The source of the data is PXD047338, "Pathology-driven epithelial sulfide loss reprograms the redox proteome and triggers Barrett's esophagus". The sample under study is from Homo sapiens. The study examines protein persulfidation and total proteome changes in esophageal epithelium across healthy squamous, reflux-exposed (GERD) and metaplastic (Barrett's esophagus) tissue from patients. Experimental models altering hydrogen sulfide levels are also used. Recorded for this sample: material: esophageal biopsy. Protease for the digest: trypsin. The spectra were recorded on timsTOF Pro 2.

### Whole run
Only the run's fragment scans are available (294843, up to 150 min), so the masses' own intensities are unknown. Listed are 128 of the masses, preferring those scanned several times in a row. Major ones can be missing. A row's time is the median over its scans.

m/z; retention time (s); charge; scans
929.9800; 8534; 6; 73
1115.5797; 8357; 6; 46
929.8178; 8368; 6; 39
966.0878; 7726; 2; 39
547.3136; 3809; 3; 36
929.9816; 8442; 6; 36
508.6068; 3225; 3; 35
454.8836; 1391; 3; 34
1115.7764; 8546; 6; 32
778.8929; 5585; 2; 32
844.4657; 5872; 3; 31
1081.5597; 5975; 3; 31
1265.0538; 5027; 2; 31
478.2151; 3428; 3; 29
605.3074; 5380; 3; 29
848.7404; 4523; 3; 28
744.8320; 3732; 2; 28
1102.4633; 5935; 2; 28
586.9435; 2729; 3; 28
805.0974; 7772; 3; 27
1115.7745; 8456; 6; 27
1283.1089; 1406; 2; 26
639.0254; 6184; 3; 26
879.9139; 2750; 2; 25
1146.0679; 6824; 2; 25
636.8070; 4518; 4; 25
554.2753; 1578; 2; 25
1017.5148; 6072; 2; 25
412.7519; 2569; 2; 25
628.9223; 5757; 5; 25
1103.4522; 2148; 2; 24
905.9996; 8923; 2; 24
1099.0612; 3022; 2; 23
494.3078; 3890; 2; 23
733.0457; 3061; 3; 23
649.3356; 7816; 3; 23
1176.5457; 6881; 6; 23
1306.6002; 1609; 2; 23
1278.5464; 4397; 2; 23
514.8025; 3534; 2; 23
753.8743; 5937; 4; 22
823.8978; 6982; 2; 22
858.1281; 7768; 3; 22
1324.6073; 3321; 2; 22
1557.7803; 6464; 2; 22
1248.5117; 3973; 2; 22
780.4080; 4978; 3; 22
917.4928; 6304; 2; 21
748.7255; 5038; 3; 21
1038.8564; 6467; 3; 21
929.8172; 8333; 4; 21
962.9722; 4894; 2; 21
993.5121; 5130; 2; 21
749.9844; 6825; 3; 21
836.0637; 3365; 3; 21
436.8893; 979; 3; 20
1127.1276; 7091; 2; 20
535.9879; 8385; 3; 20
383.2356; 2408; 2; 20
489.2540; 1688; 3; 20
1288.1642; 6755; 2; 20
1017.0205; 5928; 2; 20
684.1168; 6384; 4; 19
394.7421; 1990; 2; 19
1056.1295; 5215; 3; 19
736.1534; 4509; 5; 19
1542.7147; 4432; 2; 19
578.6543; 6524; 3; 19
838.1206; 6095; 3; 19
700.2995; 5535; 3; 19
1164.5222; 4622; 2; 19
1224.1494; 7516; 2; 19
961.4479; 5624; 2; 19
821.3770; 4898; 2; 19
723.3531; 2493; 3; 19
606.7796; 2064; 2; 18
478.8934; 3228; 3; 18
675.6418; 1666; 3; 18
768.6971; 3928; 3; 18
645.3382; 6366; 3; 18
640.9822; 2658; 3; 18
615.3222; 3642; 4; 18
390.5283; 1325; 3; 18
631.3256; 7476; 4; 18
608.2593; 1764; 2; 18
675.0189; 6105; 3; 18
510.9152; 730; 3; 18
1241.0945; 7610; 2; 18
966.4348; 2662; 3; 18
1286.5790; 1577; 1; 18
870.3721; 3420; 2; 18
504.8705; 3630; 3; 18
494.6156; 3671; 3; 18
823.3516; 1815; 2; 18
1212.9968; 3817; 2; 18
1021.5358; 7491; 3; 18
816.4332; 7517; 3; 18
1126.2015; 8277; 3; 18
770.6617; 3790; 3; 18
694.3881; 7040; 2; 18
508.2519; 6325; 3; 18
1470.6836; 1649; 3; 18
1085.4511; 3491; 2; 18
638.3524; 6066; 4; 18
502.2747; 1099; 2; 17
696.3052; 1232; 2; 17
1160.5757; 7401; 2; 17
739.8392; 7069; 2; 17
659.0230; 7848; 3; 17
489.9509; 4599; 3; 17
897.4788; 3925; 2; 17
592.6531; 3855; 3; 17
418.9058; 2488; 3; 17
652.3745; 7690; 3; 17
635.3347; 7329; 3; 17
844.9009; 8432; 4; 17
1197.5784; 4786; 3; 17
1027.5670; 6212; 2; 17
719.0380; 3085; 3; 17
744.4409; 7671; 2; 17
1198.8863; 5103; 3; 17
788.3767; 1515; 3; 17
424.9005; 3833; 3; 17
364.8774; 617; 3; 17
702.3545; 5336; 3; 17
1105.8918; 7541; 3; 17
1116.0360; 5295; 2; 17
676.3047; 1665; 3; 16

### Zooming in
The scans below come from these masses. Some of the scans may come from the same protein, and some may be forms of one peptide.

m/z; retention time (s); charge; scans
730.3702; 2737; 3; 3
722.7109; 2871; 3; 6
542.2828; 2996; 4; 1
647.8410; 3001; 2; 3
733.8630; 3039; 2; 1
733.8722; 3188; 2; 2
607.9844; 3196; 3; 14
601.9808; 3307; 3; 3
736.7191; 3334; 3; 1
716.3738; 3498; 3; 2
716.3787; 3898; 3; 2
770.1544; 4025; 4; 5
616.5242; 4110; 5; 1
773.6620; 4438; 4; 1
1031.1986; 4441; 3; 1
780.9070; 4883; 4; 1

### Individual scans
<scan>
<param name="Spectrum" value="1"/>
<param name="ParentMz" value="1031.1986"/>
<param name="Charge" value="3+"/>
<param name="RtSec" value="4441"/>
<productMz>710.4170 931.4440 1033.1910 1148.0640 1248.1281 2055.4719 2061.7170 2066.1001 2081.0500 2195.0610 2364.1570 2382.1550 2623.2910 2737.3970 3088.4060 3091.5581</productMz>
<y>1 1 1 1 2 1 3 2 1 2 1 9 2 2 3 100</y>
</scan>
Matched peaks: no ion series assigned
Sequence: unknown

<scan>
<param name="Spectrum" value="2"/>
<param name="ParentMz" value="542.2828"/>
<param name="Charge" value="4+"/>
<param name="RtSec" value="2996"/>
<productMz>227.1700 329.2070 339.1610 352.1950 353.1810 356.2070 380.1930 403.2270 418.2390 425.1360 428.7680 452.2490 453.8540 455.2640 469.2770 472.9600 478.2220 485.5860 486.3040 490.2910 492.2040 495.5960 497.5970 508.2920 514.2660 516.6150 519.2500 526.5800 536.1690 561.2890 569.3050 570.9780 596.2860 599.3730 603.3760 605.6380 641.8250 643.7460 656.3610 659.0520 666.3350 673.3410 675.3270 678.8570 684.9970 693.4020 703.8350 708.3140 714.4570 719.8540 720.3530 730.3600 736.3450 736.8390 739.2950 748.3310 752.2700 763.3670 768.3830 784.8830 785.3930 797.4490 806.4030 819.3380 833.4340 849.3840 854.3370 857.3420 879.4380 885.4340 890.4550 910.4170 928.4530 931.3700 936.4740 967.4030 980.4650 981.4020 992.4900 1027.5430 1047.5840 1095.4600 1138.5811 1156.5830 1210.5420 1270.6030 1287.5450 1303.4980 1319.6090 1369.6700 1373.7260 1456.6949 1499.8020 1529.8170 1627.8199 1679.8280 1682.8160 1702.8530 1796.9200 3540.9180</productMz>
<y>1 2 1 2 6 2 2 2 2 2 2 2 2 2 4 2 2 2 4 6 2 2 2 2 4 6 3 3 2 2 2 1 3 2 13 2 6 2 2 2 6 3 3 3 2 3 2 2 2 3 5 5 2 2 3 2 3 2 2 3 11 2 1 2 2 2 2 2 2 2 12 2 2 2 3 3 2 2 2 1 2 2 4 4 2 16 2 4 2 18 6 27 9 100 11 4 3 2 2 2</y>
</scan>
Matched peaks: {"y13": 1456.6949, "y12": 1369.6700, "y11": 1270.6030, "y5": 603.3760, "y8": 890.4550, "y14^2": 785.3930, "y4": 490.2910, "y13-H2O^2 iso1": 720.3530, "y9^2": 514.2660, "y15-H2O": 1679.8280, "b4": 469.2770, "y13-H2O^2": 719.8540, "b6-NH3": 693.4020, "b7": 797.4490, "y7": 833.4340, "b4-NH3": 452.2490, "b3-NH3": 339.1610}
Sequence: VQQLQISVDQHGDN(deam)LKNTK (confidence 98%)
Source protein: Keratin, type II cytoskeletal 4 (KRT4, P19013) (or a close relative), a common contaminant

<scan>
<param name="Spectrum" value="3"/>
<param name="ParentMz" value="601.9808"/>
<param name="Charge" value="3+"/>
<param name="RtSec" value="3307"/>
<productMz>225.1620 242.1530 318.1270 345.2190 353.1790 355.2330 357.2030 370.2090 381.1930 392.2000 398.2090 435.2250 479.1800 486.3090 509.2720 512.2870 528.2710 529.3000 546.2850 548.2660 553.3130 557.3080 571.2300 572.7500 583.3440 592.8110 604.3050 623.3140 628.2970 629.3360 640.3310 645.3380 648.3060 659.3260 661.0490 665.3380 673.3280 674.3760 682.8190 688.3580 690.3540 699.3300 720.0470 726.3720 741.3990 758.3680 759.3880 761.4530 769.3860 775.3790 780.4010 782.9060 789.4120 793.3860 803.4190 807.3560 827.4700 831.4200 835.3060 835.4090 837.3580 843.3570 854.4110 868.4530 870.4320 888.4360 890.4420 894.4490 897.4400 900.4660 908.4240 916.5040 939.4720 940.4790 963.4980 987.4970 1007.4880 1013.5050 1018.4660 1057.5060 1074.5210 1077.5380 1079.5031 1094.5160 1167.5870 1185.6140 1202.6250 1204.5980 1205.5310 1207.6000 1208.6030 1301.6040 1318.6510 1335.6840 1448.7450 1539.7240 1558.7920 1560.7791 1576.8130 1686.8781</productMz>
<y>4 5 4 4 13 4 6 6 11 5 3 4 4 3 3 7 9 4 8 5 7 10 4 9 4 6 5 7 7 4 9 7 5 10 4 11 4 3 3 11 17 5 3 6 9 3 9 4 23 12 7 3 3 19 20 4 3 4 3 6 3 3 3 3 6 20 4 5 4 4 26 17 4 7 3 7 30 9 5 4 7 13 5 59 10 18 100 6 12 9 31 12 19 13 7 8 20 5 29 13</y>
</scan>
Compared with scan 2, the neutral mass is about 362.18 Da lighter. Shifted by that mass, divided by the ion's charge: that scan's y8 to 528.2710 (y5 here), y11 to 908.4240 (y8 here), y12 to 1007.4880 (y9 here), y13 to 1094.5160 (y10 here), y14^2 to 604.3050 (y11^2 here).
Matched peaks: {"y10": 1094.5160, "y9": 1007.4880, "y14": 1576.8130, "y8": 908.4240, "y14-H2O": 1558.7920, "y12-NH3": 1318.6510, "y7": 793.3860, "y12": 1335.6840, "y15-H2O": 1686.8781, "y7-H2O": 775.3790, "y6": 665.3380, "y12-H2O^2": 659.3260, "y11": 1207.6000, "y5": 528.2710, "y13": 1448.7450, "y14-NH3^2": 780.4010, "int QQL": 370.2090, "y6-NH3": 648.3060, "y11^2": 604.3050, "int LQI": 355.2330}
Sequence: VQQLQISVDQHGD(-h2o)NLK (confidence 75%)
Source protein: Keratin, type II cytoskeletal 4 (KRT4, P19013) (or a close relative), a common contaminant, if the peptide is right

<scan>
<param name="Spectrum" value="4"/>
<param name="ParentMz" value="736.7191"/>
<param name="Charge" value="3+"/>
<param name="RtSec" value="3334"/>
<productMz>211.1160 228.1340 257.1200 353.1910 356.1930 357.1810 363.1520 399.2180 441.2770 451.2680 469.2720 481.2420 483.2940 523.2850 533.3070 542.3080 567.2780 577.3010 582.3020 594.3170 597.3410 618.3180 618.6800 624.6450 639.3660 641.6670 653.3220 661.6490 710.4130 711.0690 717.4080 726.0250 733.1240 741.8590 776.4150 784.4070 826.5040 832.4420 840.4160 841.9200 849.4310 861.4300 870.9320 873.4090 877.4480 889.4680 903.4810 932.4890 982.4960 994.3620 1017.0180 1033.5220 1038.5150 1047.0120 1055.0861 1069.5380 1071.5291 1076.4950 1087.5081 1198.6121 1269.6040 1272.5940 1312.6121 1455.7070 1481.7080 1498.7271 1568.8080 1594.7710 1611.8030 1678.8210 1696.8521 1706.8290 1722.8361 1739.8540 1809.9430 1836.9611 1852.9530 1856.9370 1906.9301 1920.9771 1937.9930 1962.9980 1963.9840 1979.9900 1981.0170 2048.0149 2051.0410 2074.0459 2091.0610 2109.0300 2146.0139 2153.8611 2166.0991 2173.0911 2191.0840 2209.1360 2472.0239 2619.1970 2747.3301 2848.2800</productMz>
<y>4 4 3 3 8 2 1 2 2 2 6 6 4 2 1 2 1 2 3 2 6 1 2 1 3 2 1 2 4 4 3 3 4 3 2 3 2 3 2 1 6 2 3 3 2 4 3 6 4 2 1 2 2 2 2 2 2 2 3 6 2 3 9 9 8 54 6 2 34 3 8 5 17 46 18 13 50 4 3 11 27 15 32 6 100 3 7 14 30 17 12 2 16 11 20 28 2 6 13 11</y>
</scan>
Against scan 2, the neutral mass is about 42.03 Da heavier. The peaks in common include scan 2's b4. Shifted by that mass: that scan's y8 to 932.4890, y11 to 1312.6121, y13 to 1498.7271.
Matched peaks: {"y17": 1981.0170, "y13": 1498.7271, "y16": 1852.9530, "y15": 1739.8540, "y14": 1611.8030, "y17-NH3": 1963.9840, "y18-H2O": 2091.0610, "y15-NH3": 1722.8361, "y18": 2109.0300, "y17-H2O": 1962.9980, "y11": 1312.6121, "b3": 356.1930, "y13-NH3": 1481.7080, "b4": 469.2720, "y8": 932.4890, "b5": 597.3410, "b6": 710.4130, "int QLQI": 483.2940, "y17-NH3^2": 982.4960, "b2": 228.1340, "y14-NH3": 1594.7710, "b4-H2O": 451.2680, "y9": 1069.5380, "y15-H2O^2": 861.4300, "y4": 533.3070, "y16^3": 618.3180}
Sequence: VQQLQISVDQHGDNLK(carb)NTK (confidence 85%)
Source protein: Keratin, type II cytoskeletal 4 (KRT4, P19013) (or a close relative), a common contaminant

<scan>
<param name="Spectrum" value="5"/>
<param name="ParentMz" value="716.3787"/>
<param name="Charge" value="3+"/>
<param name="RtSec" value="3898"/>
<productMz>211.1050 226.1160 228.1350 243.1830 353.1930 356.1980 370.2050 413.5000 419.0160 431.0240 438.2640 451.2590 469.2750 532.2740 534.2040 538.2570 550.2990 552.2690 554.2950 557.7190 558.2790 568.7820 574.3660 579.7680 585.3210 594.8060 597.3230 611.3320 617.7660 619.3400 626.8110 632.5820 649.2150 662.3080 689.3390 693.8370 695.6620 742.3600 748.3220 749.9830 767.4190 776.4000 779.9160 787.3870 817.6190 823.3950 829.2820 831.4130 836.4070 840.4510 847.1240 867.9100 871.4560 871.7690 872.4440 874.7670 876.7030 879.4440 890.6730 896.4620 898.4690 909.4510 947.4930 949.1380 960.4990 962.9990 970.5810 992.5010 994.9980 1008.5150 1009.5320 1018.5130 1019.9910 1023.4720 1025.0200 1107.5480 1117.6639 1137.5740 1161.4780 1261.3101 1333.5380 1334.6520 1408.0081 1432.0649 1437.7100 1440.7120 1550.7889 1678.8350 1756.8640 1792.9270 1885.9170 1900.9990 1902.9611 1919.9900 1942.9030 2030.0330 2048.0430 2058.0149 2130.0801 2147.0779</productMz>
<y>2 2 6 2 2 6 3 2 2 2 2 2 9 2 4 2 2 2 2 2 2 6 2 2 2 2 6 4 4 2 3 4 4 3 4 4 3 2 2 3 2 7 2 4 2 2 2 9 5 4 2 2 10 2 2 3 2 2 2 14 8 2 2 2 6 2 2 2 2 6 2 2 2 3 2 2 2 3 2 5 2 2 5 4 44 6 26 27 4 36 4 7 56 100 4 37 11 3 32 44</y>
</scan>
Matched peaks: {"y17": 1919.9900, "y17-NH3": 1902.9611, "y13": 1437.7100, "y18-H2O": 2030.0330, "y15": 1678.8350, "y14": 1550.7889, "y16^2": 896.4620, "y18": 2048.0430, "y8": 871.4560, "b4": 469.2750, "y15-NH3^2": 831.4130, "b2": 228.1350, "y9": 1008.5150, "b3": 356.1980, "y17^2": 960.4990, "int QQL": 370.2050, "b4-H2O": 451.2590, "b2-NH3": 211.1050, "b18-NH3^2": 992.5010}
Sequence: VQQLQISVDQHGDNLKNT(-h2o)K (confidence 15%); else VQQLQISVDQHGD(-h2o)NLKNTK (confidence 15%)
Localization is not certain.
Source protein: Keratin, type II cytoskeletal 4 (KRT4, P19013) (or a close relative), a common contaminant, if the peptide is right

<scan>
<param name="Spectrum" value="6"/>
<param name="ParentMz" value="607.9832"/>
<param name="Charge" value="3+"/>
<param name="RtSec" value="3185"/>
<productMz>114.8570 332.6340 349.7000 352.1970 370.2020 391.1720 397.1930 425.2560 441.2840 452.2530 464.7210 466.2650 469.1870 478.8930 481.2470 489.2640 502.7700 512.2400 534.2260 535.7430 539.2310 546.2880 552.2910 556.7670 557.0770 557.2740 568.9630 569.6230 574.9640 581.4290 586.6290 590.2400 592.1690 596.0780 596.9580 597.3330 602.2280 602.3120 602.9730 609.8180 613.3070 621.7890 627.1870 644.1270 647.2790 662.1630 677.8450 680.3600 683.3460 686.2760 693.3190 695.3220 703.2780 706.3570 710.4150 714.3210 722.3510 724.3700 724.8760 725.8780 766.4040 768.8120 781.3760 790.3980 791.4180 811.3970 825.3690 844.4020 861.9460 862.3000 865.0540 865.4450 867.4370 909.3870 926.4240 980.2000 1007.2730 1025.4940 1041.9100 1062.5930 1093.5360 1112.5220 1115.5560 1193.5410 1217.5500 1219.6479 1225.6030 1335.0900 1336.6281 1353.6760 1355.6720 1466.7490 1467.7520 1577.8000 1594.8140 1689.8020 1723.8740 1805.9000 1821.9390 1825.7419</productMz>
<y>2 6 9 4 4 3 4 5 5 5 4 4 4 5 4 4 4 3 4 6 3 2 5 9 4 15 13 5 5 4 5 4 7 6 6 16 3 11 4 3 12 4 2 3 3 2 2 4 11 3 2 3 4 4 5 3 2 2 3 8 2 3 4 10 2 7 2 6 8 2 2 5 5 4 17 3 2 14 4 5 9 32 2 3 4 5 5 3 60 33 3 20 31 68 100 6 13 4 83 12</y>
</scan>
Compared with scan 2, the neutral mass is about 344.17 Da lighter. Moved by the same mass: scan 2's y7 to 489.2640 (y4 here), y8 to 546.2880 (y5 here), y11 to 926.4240 (y8 here), y12 to 1025.4940 (y9 here), y13 to 1112.5220 (y10 here).
Matched peaks: {"y14": 1594.8140, "parent": 1821.9390, "y14-NH3": 1577.8000, "y12-NH3": 1336.6281, "y12": 1353.6760, "y10": 1112.5220, "y13 iso1": 1467.7520, "y13": 1466.7490, "y8": 926.4240, "b5": 597.3330, "y9": 1025.4940, "y11^2": 613.3070, "parent-NH3^3": 602.3120, "y6": 683.3460, "y10^2": 556.7670, "y15^2": 861.9460, "y7": 811.3970, "y11": 1225.6030, "y15^3": 574.9640, "b4-NH3": 452.2530, "b6": 710.4150, "y7-H2O^2": 397.1930, "y8-NH3": 909.3870, "y4": 489.2640, "y13-H2O^2": 724.8760, "y5": 546.2880}
Sequence: VQQLQISVDQHGDNLK (confidence 99%)
Source protein: Keratin, type II cytoskeletal 4 (KRT4, P19013) (or a close relative), a common contaminant

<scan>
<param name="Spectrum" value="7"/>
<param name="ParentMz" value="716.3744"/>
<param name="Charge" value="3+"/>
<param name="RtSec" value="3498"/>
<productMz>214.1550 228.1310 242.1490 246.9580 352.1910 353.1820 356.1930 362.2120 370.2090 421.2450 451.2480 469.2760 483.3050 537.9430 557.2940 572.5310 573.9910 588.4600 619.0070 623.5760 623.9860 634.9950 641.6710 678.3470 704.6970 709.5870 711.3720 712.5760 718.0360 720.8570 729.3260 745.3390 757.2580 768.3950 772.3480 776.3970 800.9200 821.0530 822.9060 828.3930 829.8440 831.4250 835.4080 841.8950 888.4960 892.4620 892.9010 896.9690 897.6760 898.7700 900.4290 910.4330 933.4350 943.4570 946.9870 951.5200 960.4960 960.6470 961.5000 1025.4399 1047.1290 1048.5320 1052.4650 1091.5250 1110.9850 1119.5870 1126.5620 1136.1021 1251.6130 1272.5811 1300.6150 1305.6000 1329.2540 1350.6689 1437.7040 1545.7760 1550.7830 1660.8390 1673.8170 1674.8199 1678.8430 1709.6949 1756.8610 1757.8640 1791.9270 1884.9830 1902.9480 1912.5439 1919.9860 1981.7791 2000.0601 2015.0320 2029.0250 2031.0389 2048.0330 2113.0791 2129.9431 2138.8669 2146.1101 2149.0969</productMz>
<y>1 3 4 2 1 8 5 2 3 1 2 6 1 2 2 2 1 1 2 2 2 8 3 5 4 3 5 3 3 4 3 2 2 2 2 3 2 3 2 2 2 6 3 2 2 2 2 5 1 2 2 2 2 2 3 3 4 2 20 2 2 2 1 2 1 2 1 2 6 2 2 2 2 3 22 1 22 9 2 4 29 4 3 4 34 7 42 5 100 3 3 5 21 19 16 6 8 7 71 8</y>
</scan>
Matched peaks: {"y17": 1919.9860, "y17-NH3": 1902.9480, "y16": 1791.9270, "y15": 1678.8430, "y14": 1550.7830, "y13": 1437.7040, "y18": 2048.0330, "y15-H2O": 1660.8390, "y11": 1251.6130, "b4": 469.2760, "b3": 356.1930, "y17^2": 960.4960, "int QL": 242.1490, "int QQL": 370.2090, "y12": 1350.6689, "b2": 228.1310, "int QL-CO": 214.1550}
Sequence: VQQLQISVDQHGDNLKNT(-h2o)K (confidence 10%); else VQQLQISVD(-h2o)QHGDNLKNTK (confidence 10%); else VQQLQISVDQHGD(-h2o)NLKNTK (confidence 10%)
Localization is not certain.
Source protein: Keratin, type II cytoskeletal 4 (KRT4, P19013) (or a close relative), a common contaminant, if the peptide is right

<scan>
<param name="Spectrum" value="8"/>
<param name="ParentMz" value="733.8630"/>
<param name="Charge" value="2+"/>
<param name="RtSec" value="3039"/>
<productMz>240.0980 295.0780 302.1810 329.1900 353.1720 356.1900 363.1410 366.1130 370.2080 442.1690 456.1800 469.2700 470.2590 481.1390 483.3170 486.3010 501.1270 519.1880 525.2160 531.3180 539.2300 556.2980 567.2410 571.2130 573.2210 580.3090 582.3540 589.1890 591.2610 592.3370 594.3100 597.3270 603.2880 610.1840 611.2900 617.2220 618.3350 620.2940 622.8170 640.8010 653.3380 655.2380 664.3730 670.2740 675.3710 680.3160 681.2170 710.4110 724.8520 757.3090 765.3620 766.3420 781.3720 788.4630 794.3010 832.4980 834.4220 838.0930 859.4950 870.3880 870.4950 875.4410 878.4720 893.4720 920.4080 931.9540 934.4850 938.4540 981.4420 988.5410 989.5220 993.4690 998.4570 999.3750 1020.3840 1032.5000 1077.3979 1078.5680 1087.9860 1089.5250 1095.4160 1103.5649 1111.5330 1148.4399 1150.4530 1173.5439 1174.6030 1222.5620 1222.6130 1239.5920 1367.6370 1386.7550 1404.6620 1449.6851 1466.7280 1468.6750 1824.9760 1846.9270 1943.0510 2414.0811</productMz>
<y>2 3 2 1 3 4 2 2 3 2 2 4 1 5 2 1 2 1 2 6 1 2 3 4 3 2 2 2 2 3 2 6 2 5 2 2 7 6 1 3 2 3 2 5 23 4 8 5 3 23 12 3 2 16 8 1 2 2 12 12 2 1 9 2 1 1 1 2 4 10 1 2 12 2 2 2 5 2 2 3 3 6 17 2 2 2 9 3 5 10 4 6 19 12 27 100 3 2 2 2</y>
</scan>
Relative to scan 6, the neutral mass is about 355.22 Da lighter. The peaks in common include scan 6's b5 and b6. Moved by the same mass: scan 6's y7 to 456.1800 (y4 here), y8 to 571.2130 (y5 here), y9 to 670.2740 (y6 here), y10 to 757.3090 (y7 here), y11 to 870.3880 (y8 here).
Matched peaks: {"y7": 757.3090, "y10": 1111.5330, "y8": 870.3880, "y9": 998.4570, "y11": 1239.5920, "y11^2": 620.2940, "b5": 597.3270, "y6": 670.2740, "b6": 710.4110, "b4": 469.2700, "y5": 571.2130, "b3": 356.1900, "y12": 1367.6370, "y9-NH3": 981.4420, "int QQL": 370.2080, "y11-NH3": 1222.5620, "parent-H2O^2": 724.8520, "b5-NH3": 580.3090, "y11-H2O^2": 611.2900, "y4": 456.1800}
Sequence: VQQLQISVDQHGD (confidence 99%)
Source protein: Keratin, type II cytoskeletal 4 (KRT4, P19013) (or a close relative), a common contaminant

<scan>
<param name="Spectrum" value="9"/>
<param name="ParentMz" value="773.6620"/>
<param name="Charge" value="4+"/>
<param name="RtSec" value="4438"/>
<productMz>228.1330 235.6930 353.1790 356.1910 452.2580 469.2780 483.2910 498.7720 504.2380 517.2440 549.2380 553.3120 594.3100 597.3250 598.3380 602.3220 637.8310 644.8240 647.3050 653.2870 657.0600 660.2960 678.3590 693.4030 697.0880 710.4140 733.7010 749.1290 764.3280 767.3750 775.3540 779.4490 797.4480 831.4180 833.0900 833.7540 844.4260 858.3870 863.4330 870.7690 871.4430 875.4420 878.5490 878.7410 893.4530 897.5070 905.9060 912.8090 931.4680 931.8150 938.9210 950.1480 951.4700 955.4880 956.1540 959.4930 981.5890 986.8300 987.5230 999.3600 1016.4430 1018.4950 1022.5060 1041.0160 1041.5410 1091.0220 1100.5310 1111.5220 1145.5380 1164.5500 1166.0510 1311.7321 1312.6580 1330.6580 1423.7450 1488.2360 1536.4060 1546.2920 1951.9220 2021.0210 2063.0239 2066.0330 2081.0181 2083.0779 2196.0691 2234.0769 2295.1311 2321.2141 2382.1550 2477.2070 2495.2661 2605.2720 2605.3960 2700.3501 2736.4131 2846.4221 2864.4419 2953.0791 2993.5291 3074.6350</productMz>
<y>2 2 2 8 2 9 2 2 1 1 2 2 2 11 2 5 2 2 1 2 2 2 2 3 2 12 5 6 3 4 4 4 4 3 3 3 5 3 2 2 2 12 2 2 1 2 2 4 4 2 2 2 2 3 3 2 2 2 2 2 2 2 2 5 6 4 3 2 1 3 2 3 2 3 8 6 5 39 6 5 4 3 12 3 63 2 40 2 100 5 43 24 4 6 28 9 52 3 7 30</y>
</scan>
Matched peaks: no ion series assigned
Sequence: unknown

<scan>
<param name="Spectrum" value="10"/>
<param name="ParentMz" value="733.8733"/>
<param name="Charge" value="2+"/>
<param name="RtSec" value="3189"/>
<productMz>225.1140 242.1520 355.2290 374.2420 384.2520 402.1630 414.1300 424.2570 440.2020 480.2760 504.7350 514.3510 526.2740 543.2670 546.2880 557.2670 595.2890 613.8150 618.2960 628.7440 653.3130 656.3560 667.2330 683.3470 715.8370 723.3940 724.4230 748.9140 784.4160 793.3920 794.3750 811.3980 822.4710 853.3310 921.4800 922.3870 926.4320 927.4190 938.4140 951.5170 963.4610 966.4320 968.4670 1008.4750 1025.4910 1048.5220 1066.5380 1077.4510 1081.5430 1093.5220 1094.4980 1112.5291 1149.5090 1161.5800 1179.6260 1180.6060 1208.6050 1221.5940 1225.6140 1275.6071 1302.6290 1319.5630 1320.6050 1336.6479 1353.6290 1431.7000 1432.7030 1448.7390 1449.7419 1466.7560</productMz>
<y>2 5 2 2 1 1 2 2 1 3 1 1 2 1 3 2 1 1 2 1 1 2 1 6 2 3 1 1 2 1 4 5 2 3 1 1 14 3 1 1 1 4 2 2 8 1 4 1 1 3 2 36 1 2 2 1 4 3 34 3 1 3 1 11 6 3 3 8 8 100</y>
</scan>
Compared with scan 6, this peptide measures about 355.20 Da lighter. The peaks in common include that scan's y5, y6, y7, y8, y9, y10 and y11. Shifted by that mass: that scan's b6 to 355.2290 (b3 here).
Matched peaks: {"parent": 1466.7560, "y10": 1112.5291, "y11": 1225.6140, "y8": 926.4320, "y12-NH3": 1336.6479, "y9": 1025.4910, "y6": 683.3470, "b2": 242.1520, "y7": 811.3980, "y11-NH3": 1208.6050, "y7-NH3": 794.3750, "b10": 1093.5220, "y5": 546.2880, "b7": 784.4160, "b3": 355.2290, "y3": 374.2420, "b4-H2O": 424.2570, "b6": 656.3560, "y9-NH3": 1008.4750, "y7-H2O": 793.3920, "y9-NH3^2": 504.7350, "b12-H2O": 1302.6290, "b8": 921.4800, "b11-H2O^2": 595.2890}
Sequence: LQISVDQHGDNLK (confidence 90%)
Source protein: Keratin, type II cytoskeletal 4 (KRT4, P19013) (or a close relative), a common contaminant

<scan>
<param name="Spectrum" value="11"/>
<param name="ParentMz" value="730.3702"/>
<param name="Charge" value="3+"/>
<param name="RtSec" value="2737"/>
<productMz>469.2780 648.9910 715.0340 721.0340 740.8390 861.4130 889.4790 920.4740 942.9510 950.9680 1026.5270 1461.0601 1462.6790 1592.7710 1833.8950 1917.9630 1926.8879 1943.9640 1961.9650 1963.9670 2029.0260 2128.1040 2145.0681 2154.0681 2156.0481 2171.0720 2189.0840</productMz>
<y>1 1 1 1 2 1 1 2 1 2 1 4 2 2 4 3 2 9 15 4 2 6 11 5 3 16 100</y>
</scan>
Matched peaks: {"parent": 2189.0840, "y17": 1961.9650, "y17-H2O": 1943.9640, "y16": 1833.8950, "y13-NH3": 1462.6790, "y14": 1592.7710, "b4": 469.2780, "y8": 889.4790, "y9": 1026.5270}
Sequence: VQQLQISVDQHGDNLKNTK and an aluminium ion in place of three protons (+23.958 Da), position not fixed by the fragments (confidence 40%)
Source protein: Keratin, type II cytoskeletal 4 (KRT4, P19013) (or a close relative), a common contaminant, if the peptide is right

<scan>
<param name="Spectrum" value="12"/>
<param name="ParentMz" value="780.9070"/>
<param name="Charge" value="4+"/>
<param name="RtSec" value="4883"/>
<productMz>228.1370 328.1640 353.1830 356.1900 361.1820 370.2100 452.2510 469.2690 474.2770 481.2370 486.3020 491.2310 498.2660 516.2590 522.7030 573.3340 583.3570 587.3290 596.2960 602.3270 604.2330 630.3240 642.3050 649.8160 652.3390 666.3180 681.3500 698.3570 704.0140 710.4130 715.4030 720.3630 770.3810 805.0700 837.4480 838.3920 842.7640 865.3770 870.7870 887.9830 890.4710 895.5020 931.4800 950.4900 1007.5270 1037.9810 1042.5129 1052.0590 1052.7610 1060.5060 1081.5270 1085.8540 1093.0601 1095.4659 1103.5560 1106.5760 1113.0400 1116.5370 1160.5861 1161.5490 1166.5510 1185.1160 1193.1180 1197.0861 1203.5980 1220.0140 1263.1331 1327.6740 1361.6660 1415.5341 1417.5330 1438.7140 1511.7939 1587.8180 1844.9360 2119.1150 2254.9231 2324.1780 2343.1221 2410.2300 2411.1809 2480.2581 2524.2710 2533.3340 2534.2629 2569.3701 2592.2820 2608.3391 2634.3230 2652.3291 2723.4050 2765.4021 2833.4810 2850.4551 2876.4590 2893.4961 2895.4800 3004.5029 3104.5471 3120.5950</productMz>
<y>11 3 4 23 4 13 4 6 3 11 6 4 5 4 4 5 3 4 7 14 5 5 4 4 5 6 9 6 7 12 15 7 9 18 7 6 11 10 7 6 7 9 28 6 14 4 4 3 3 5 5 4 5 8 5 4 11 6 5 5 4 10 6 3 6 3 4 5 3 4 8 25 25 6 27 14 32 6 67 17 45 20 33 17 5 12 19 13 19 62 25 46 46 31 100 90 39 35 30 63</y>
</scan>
Matched peaks: {"y25-NH3": 2876.4590, "y25": 2893.4961, "parent": 3120.5950, "y23": 2652.3291, "y24": 2765.4021, "y21": 2411.1809, "y26-NH3": 3004.5029, "y22": 2524.2710, "y8": 931.4800, "y16": 1844.9360, "y25-NH3^2": 1438.7140, "b3": 356.1900, "y23-H2O": 2634.3230, "y6": 715.4030, "y5": 602.3270, "b6": 710.4130, "b2": 228.1370, "y19^2": 1113.0400, "y18^3": 704.0140, "b21^2": 1203.5980, "b4": 469.2690, "y20": 2324.1780, "b17-H2O^2": 950.4900, "b11-NH3^2": 630.3240, "int QQLQ": 498.2660, "b4-NH3": 452.2510, "y21-H2O^2": 1197.0861}
Sequence: VQQLQISVDQHGDNLKNTK(carb)SEIAELNR (confidence 20%); else VQQLQISVDQHGDNLK(carb)NTKSEIAELNR (confidence 15%)
Localization is not certain.
Source protein: Keratin, type II cytoskeletal 4 (KRT4, P19013) (or a close relative), a common contaminant, if the peptide is right

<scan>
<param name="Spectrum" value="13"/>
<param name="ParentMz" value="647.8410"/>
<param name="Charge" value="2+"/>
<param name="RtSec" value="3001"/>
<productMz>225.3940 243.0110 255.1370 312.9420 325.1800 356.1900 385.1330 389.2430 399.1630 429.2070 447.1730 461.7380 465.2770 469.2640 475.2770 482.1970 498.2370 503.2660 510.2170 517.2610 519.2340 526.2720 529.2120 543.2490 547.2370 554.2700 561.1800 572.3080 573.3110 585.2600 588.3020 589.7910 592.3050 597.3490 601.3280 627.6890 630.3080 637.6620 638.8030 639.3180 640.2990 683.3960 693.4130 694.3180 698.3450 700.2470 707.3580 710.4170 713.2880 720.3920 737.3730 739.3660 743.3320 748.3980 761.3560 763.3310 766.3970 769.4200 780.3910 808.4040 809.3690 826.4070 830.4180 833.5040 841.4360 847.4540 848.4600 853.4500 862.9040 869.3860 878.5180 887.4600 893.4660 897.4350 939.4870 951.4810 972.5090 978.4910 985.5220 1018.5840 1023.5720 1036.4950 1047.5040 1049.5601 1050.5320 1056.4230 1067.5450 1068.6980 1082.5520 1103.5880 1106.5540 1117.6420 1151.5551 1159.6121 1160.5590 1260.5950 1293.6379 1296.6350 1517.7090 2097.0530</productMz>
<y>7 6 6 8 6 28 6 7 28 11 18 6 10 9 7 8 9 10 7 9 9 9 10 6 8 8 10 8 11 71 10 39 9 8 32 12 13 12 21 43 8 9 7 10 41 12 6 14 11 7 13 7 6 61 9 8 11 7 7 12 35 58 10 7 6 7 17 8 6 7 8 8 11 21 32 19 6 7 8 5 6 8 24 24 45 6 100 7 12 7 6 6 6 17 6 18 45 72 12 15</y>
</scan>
Relative to scan 8, this peptide measures about 172.04 Da lighter. Shared peaks include scan 8's b3 and b6. Moved by the same mass: scan 8's y5 to 399.1630 (y3 here), y7 to 585.2600 (y5 here), y8 to 698.3450 (y6 here), y9 to 826.4070 (y7 here), y10 to 939.4870 (y8 here).
Matched peaks: {"y9": 1067.5450, "y5": 585.2600, "y7": 826.4070, "y9-NH3": 1050.5320, "parent-NH3^2": 639.3180, "y6": 698.3450, "y10-NH3^2": 589.7910, "y7-NH3": 809.3690, "y8": 939.4870, "y3": 399.1630, "b3": 356.1900, "b6": 710.4170, "y7-H2O": 808.4040, "b8-H2O": 878.5180, "y8-NH3^2": 461.7380}
Sequence: VQQLQISVDQH (confidence 99%)
Source protein: Keratin, type II cytoskeletal 4 (KRT4, P19013) (or a close relative), a common contaminant

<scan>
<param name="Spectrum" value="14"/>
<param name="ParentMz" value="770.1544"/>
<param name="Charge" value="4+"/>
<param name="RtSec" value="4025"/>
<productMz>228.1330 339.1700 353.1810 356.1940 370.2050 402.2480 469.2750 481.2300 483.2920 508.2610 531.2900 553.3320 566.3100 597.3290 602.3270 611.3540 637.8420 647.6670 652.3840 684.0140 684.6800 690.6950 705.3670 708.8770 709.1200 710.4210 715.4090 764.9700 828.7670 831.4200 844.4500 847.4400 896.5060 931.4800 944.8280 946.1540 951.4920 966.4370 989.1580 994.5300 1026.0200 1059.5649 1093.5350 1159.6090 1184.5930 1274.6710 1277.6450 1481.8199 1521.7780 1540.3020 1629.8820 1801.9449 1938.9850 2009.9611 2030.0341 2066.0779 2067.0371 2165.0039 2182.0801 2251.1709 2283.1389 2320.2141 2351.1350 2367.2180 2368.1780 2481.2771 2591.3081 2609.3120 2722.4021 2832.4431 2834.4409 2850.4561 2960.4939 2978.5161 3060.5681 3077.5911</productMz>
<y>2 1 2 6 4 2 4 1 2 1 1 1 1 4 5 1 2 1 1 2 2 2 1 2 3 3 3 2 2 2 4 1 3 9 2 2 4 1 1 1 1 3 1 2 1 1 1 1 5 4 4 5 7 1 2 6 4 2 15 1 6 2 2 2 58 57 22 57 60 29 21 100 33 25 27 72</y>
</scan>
Relative to scan 6, the neutral mass is about 1255.66 Da heavier. The peaks in common include scan 6's b5 and b6. Shifted by that mass: that scan's y5 to 1801.9449 (y16 here), y6 to 1938.9850 (y17 here), y7 to 2067.0371 (y18 here), y8 to 2182.0801 (y19 here), y10 to 2368.1780 (y21 here).
Matched peaks: {"y25": 2850.4561, "parent": 3077.5911, "y24": 2722.4021, "y21": 2368.1780, "y23": 2609.3120, "y22": 2481.2771, "y26-H2O": 2960.4939, "y25-H2O": 2832.4431, "y26": 2978.5161, "y23-H2O": 2591.3081, "y19": 2182.0801, "y8": 931.4800, "y17": 1938.9850, "b3": 356.1940, "y5": 602.3270, "y16": 1801.9449, "b4": 469.2750, "y18": 2067.0371, "b5": 597.3290, "y14": 1629.8820, "int QQL": 370.2050, "y7": 844.4500, "b6": 710.4210, "b8": 896.5060, "y6": 715.4090, "y9": 1059.5649, "b2": 228.1330, "y11^2": 637.8420, "y21-NH3": 2351.1350, "y3": 402.2480, "int QLQI": 483.2920, "y21^2": 1184.5930, "y11": 1274.6710, "y4": 531.2900, "b3-NH3": 339.1700, "b9-NH3": 994.5300}
Sequence: VQQLQISVDQHGDNLKNTKSEIAELNR (confidence 99%)
Source protein: Keratin, type II cytoskeletal 4 (KRT4, P19013) (or a close relative), a common contaminant

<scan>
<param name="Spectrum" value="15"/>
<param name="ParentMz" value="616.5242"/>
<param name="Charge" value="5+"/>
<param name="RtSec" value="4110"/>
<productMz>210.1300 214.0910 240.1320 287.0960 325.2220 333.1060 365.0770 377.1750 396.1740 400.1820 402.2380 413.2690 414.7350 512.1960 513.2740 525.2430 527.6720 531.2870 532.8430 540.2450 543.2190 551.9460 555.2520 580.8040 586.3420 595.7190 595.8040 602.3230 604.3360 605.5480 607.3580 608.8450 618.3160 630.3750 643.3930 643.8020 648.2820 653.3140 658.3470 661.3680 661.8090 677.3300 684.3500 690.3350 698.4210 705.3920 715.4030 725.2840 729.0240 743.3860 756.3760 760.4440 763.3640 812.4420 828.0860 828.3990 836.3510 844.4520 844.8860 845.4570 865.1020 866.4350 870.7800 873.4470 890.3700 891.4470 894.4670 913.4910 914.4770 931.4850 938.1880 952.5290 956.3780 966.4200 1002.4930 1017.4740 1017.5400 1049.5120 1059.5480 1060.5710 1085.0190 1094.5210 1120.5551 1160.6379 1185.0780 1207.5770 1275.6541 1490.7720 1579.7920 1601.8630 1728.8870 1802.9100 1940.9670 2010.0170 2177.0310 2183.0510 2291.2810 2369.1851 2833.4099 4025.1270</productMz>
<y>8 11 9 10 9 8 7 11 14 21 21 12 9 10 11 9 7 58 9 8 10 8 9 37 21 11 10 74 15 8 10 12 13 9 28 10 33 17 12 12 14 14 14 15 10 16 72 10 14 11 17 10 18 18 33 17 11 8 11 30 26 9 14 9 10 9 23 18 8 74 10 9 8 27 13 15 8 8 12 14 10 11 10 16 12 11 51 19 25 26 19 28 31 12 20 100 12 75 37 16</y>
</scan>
Compared with scan 14, the neutral mass is about 1.00 Da heavier. The peaks in common include scan 14's y3, y4, y5, y6, y7 and y8. Moved by the same mass, divided by the ion's charge: that scan's y11 to 1275.6541, y16 to 1802.9100, y19 to 2183.0510, y21 to 2369.1851, y21^2 to 1185.0780.
Matched peaks: {"y19": 2183.0510, "y21": 2369.1851, "y5": 602.3230, "y8": 931.4850, "y6": 715.4030, "y4": 531.2870, "y11": 1275.6541, "y25-H2O": 2833.4099, "y22^3": 828.0860, "y16": 1802.9100, "y3": 402.2380, "int GDNL": 400.1820, "y15-NH3": 1728.8870, "y8-H2O": 913.4910, "y10": 1160.6379, "y23^3": 870.7800, "b12-H2O^2": 658.3470, "y21^2": 1185.0780, "y4-H2O": 513.2740, "int GDN": 287.0960, "y15^2": 873.4470, "y7": 844.4520}
Sequence: VQQLQISVDQHGDNLKN(deam)TKSEIAELNR (confidence 95%)
Source protein: Keratin, type II cytoskeletal 4 (KRT4, P19013) (or a close relative), a common contaminant

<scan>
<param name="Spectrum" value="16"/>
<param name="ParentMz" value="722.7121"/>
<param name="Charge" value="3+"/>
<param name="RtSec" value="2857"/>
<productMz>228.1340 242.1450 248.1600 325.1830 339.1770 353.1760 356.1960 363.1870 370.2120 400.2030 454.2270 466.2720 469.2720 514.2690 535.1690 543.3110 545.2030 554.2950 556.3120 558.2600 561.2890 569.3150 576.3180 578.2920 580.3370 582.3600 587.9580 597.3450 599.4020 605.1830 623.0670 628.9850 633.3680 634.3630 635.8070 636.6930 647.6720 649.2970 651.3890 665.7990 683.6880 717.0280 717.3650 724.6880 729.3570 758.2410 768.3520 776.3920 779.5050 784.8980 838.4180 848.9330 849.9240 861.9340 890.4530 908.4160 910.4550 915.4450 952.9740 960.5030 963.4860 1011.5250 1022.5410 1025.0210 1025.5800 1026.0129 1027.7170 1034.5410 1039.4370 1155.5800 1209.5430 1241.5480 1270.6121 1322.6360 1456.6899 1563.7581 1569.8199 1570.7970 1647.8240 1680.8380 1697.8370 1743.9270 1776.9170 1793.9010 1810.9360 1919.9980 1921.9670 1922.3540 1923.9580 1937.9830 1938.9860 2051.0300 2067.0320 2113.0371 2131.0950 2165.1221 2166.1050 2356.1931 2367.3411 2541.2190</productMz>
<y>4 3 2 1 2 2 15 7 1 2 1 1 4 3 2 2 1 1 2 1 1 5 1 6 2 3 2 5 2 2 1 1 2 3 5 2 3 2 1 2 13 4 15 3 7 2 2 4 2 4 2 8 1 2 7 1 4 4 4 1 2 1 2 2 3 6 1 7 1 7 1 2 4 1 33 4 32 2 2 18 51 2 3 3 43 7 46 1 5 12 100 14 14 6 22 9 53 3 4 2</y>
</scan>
Same neutral mass as scan 2, in a different charge state, but 2 min earlier. A modification may sit on another residue here, which would move the fragments between the two sites. The peaks in common include scan 2's b4, y8, y9^2, y11 and y13.
Matched peaks: {"y17": 1938.9860, "parent": 2166.1050, "y15": 1697.8370, "y17-NH3": 1921.9670, "y16": 1810.9360, "y13": 1456.6899, "y15-NH3": 1680.8380, "b3": 356.1960, "y18": 2067.0320, "y8": 890.4530, "y10": 1155.5800, "y3": 363.1870, "y10^2": 578.2920, "b5": 597.3450, "y11^2": 635.8070, "y14-H2O^2": 776.3920, "y11": 1270.6121, "parent-NH3^3": 717.0280, "b4": 469.2720, "b2": 228.1340, "y16-NH3": 1793.9010, "y9^2": 514.2690, "y2": 248.1600, "b15^2": 838.4180, "y18-H2O^2": 1025.0210}
Sequence: VQQLQISVDQHGDNLKN(deam)TK (confidence 95%)
Source protein: Keratin, type II cytoskeletal 4 (KRT4, P19013) (or a close relative), a common contaminant

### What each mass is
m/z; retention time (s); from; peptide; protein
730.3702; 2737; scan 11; VQQLQISVDQHGDNLKNTK with an aluminium ion in place of three protons (+23.958 Da) (unlocalised) (only a guess); KRT4 (or a close relative), a contaminant, if the peptide is right
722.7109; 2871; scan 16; VQQLQISVDQHGDNLKN(deam)TK; KRT4 (or a close relative), a contaminant
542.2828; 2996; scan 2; VQQLQISVDQHGDN(deam)LKNTK; KRT4 (or a close relative), a contaminant
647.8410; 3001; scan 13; VQQLQISVDQH; KRT4 (or a close relative), a contaminant
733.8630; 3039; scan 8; VQQLQISVDQHGD; KRT4 (or a close relative), a contaminant
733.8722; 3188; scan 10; LQISVDQHGDNLK; KRT4 (or a close relative), a contaminant
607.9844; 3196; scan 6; VQQLQISVDQHGDNLK; KRT4 (or a close relative), a contaminant
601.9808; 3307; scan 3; VQQLQISVDQHGD(-h2o)NLK (uncertain); KRT4 (or a close relative), a contaminant, if the peptide is right
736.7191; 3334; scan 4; VQQLQISVDQHGDNLK(carb)NTK; KRT4 (or a close relative), a contaminant
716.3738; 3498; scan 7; VQQLQISVDQHGDNLKNT(-h2o)K (only a guess); KRT4 (or a close relative), a contaminant, if the peptide is right
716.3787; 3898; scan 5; VQQLQISVDQHGDNLKNT(-h2o)K (only a guess); KRT4 (or a close relative), a contaminant, if the peptide is right
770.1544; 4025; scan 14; VQQLQISVDQHGDNLKNTKSEIAELNR; KRT4 (or a close relative), a contaminant
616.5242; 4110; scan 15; VQQLQISVDQHGDNLKN(deam)TKSEIAELNR; KRT4 (or a close relative), a contaminant
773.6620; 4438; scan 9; unlabelled; -
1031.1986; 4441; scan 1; unlabelled; -
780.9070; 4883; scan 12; VQQLQISVDQHGDNLKNTK(carb)SEIAELNR (only a guess); KRT4 (or a close relative), a contaminant, if the peptide is right

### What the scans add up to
- Scans 2, 4, 6, 8, 10, 13, 14, 15 and 16: 6 peptides of Keratin, type II cytoskeletal 4 (KRT4, P19013), a common contaminant. These scans cover residues 334-360 of its 520 residues. Scans 3, 5, 7, 11 and 12 may belong here too.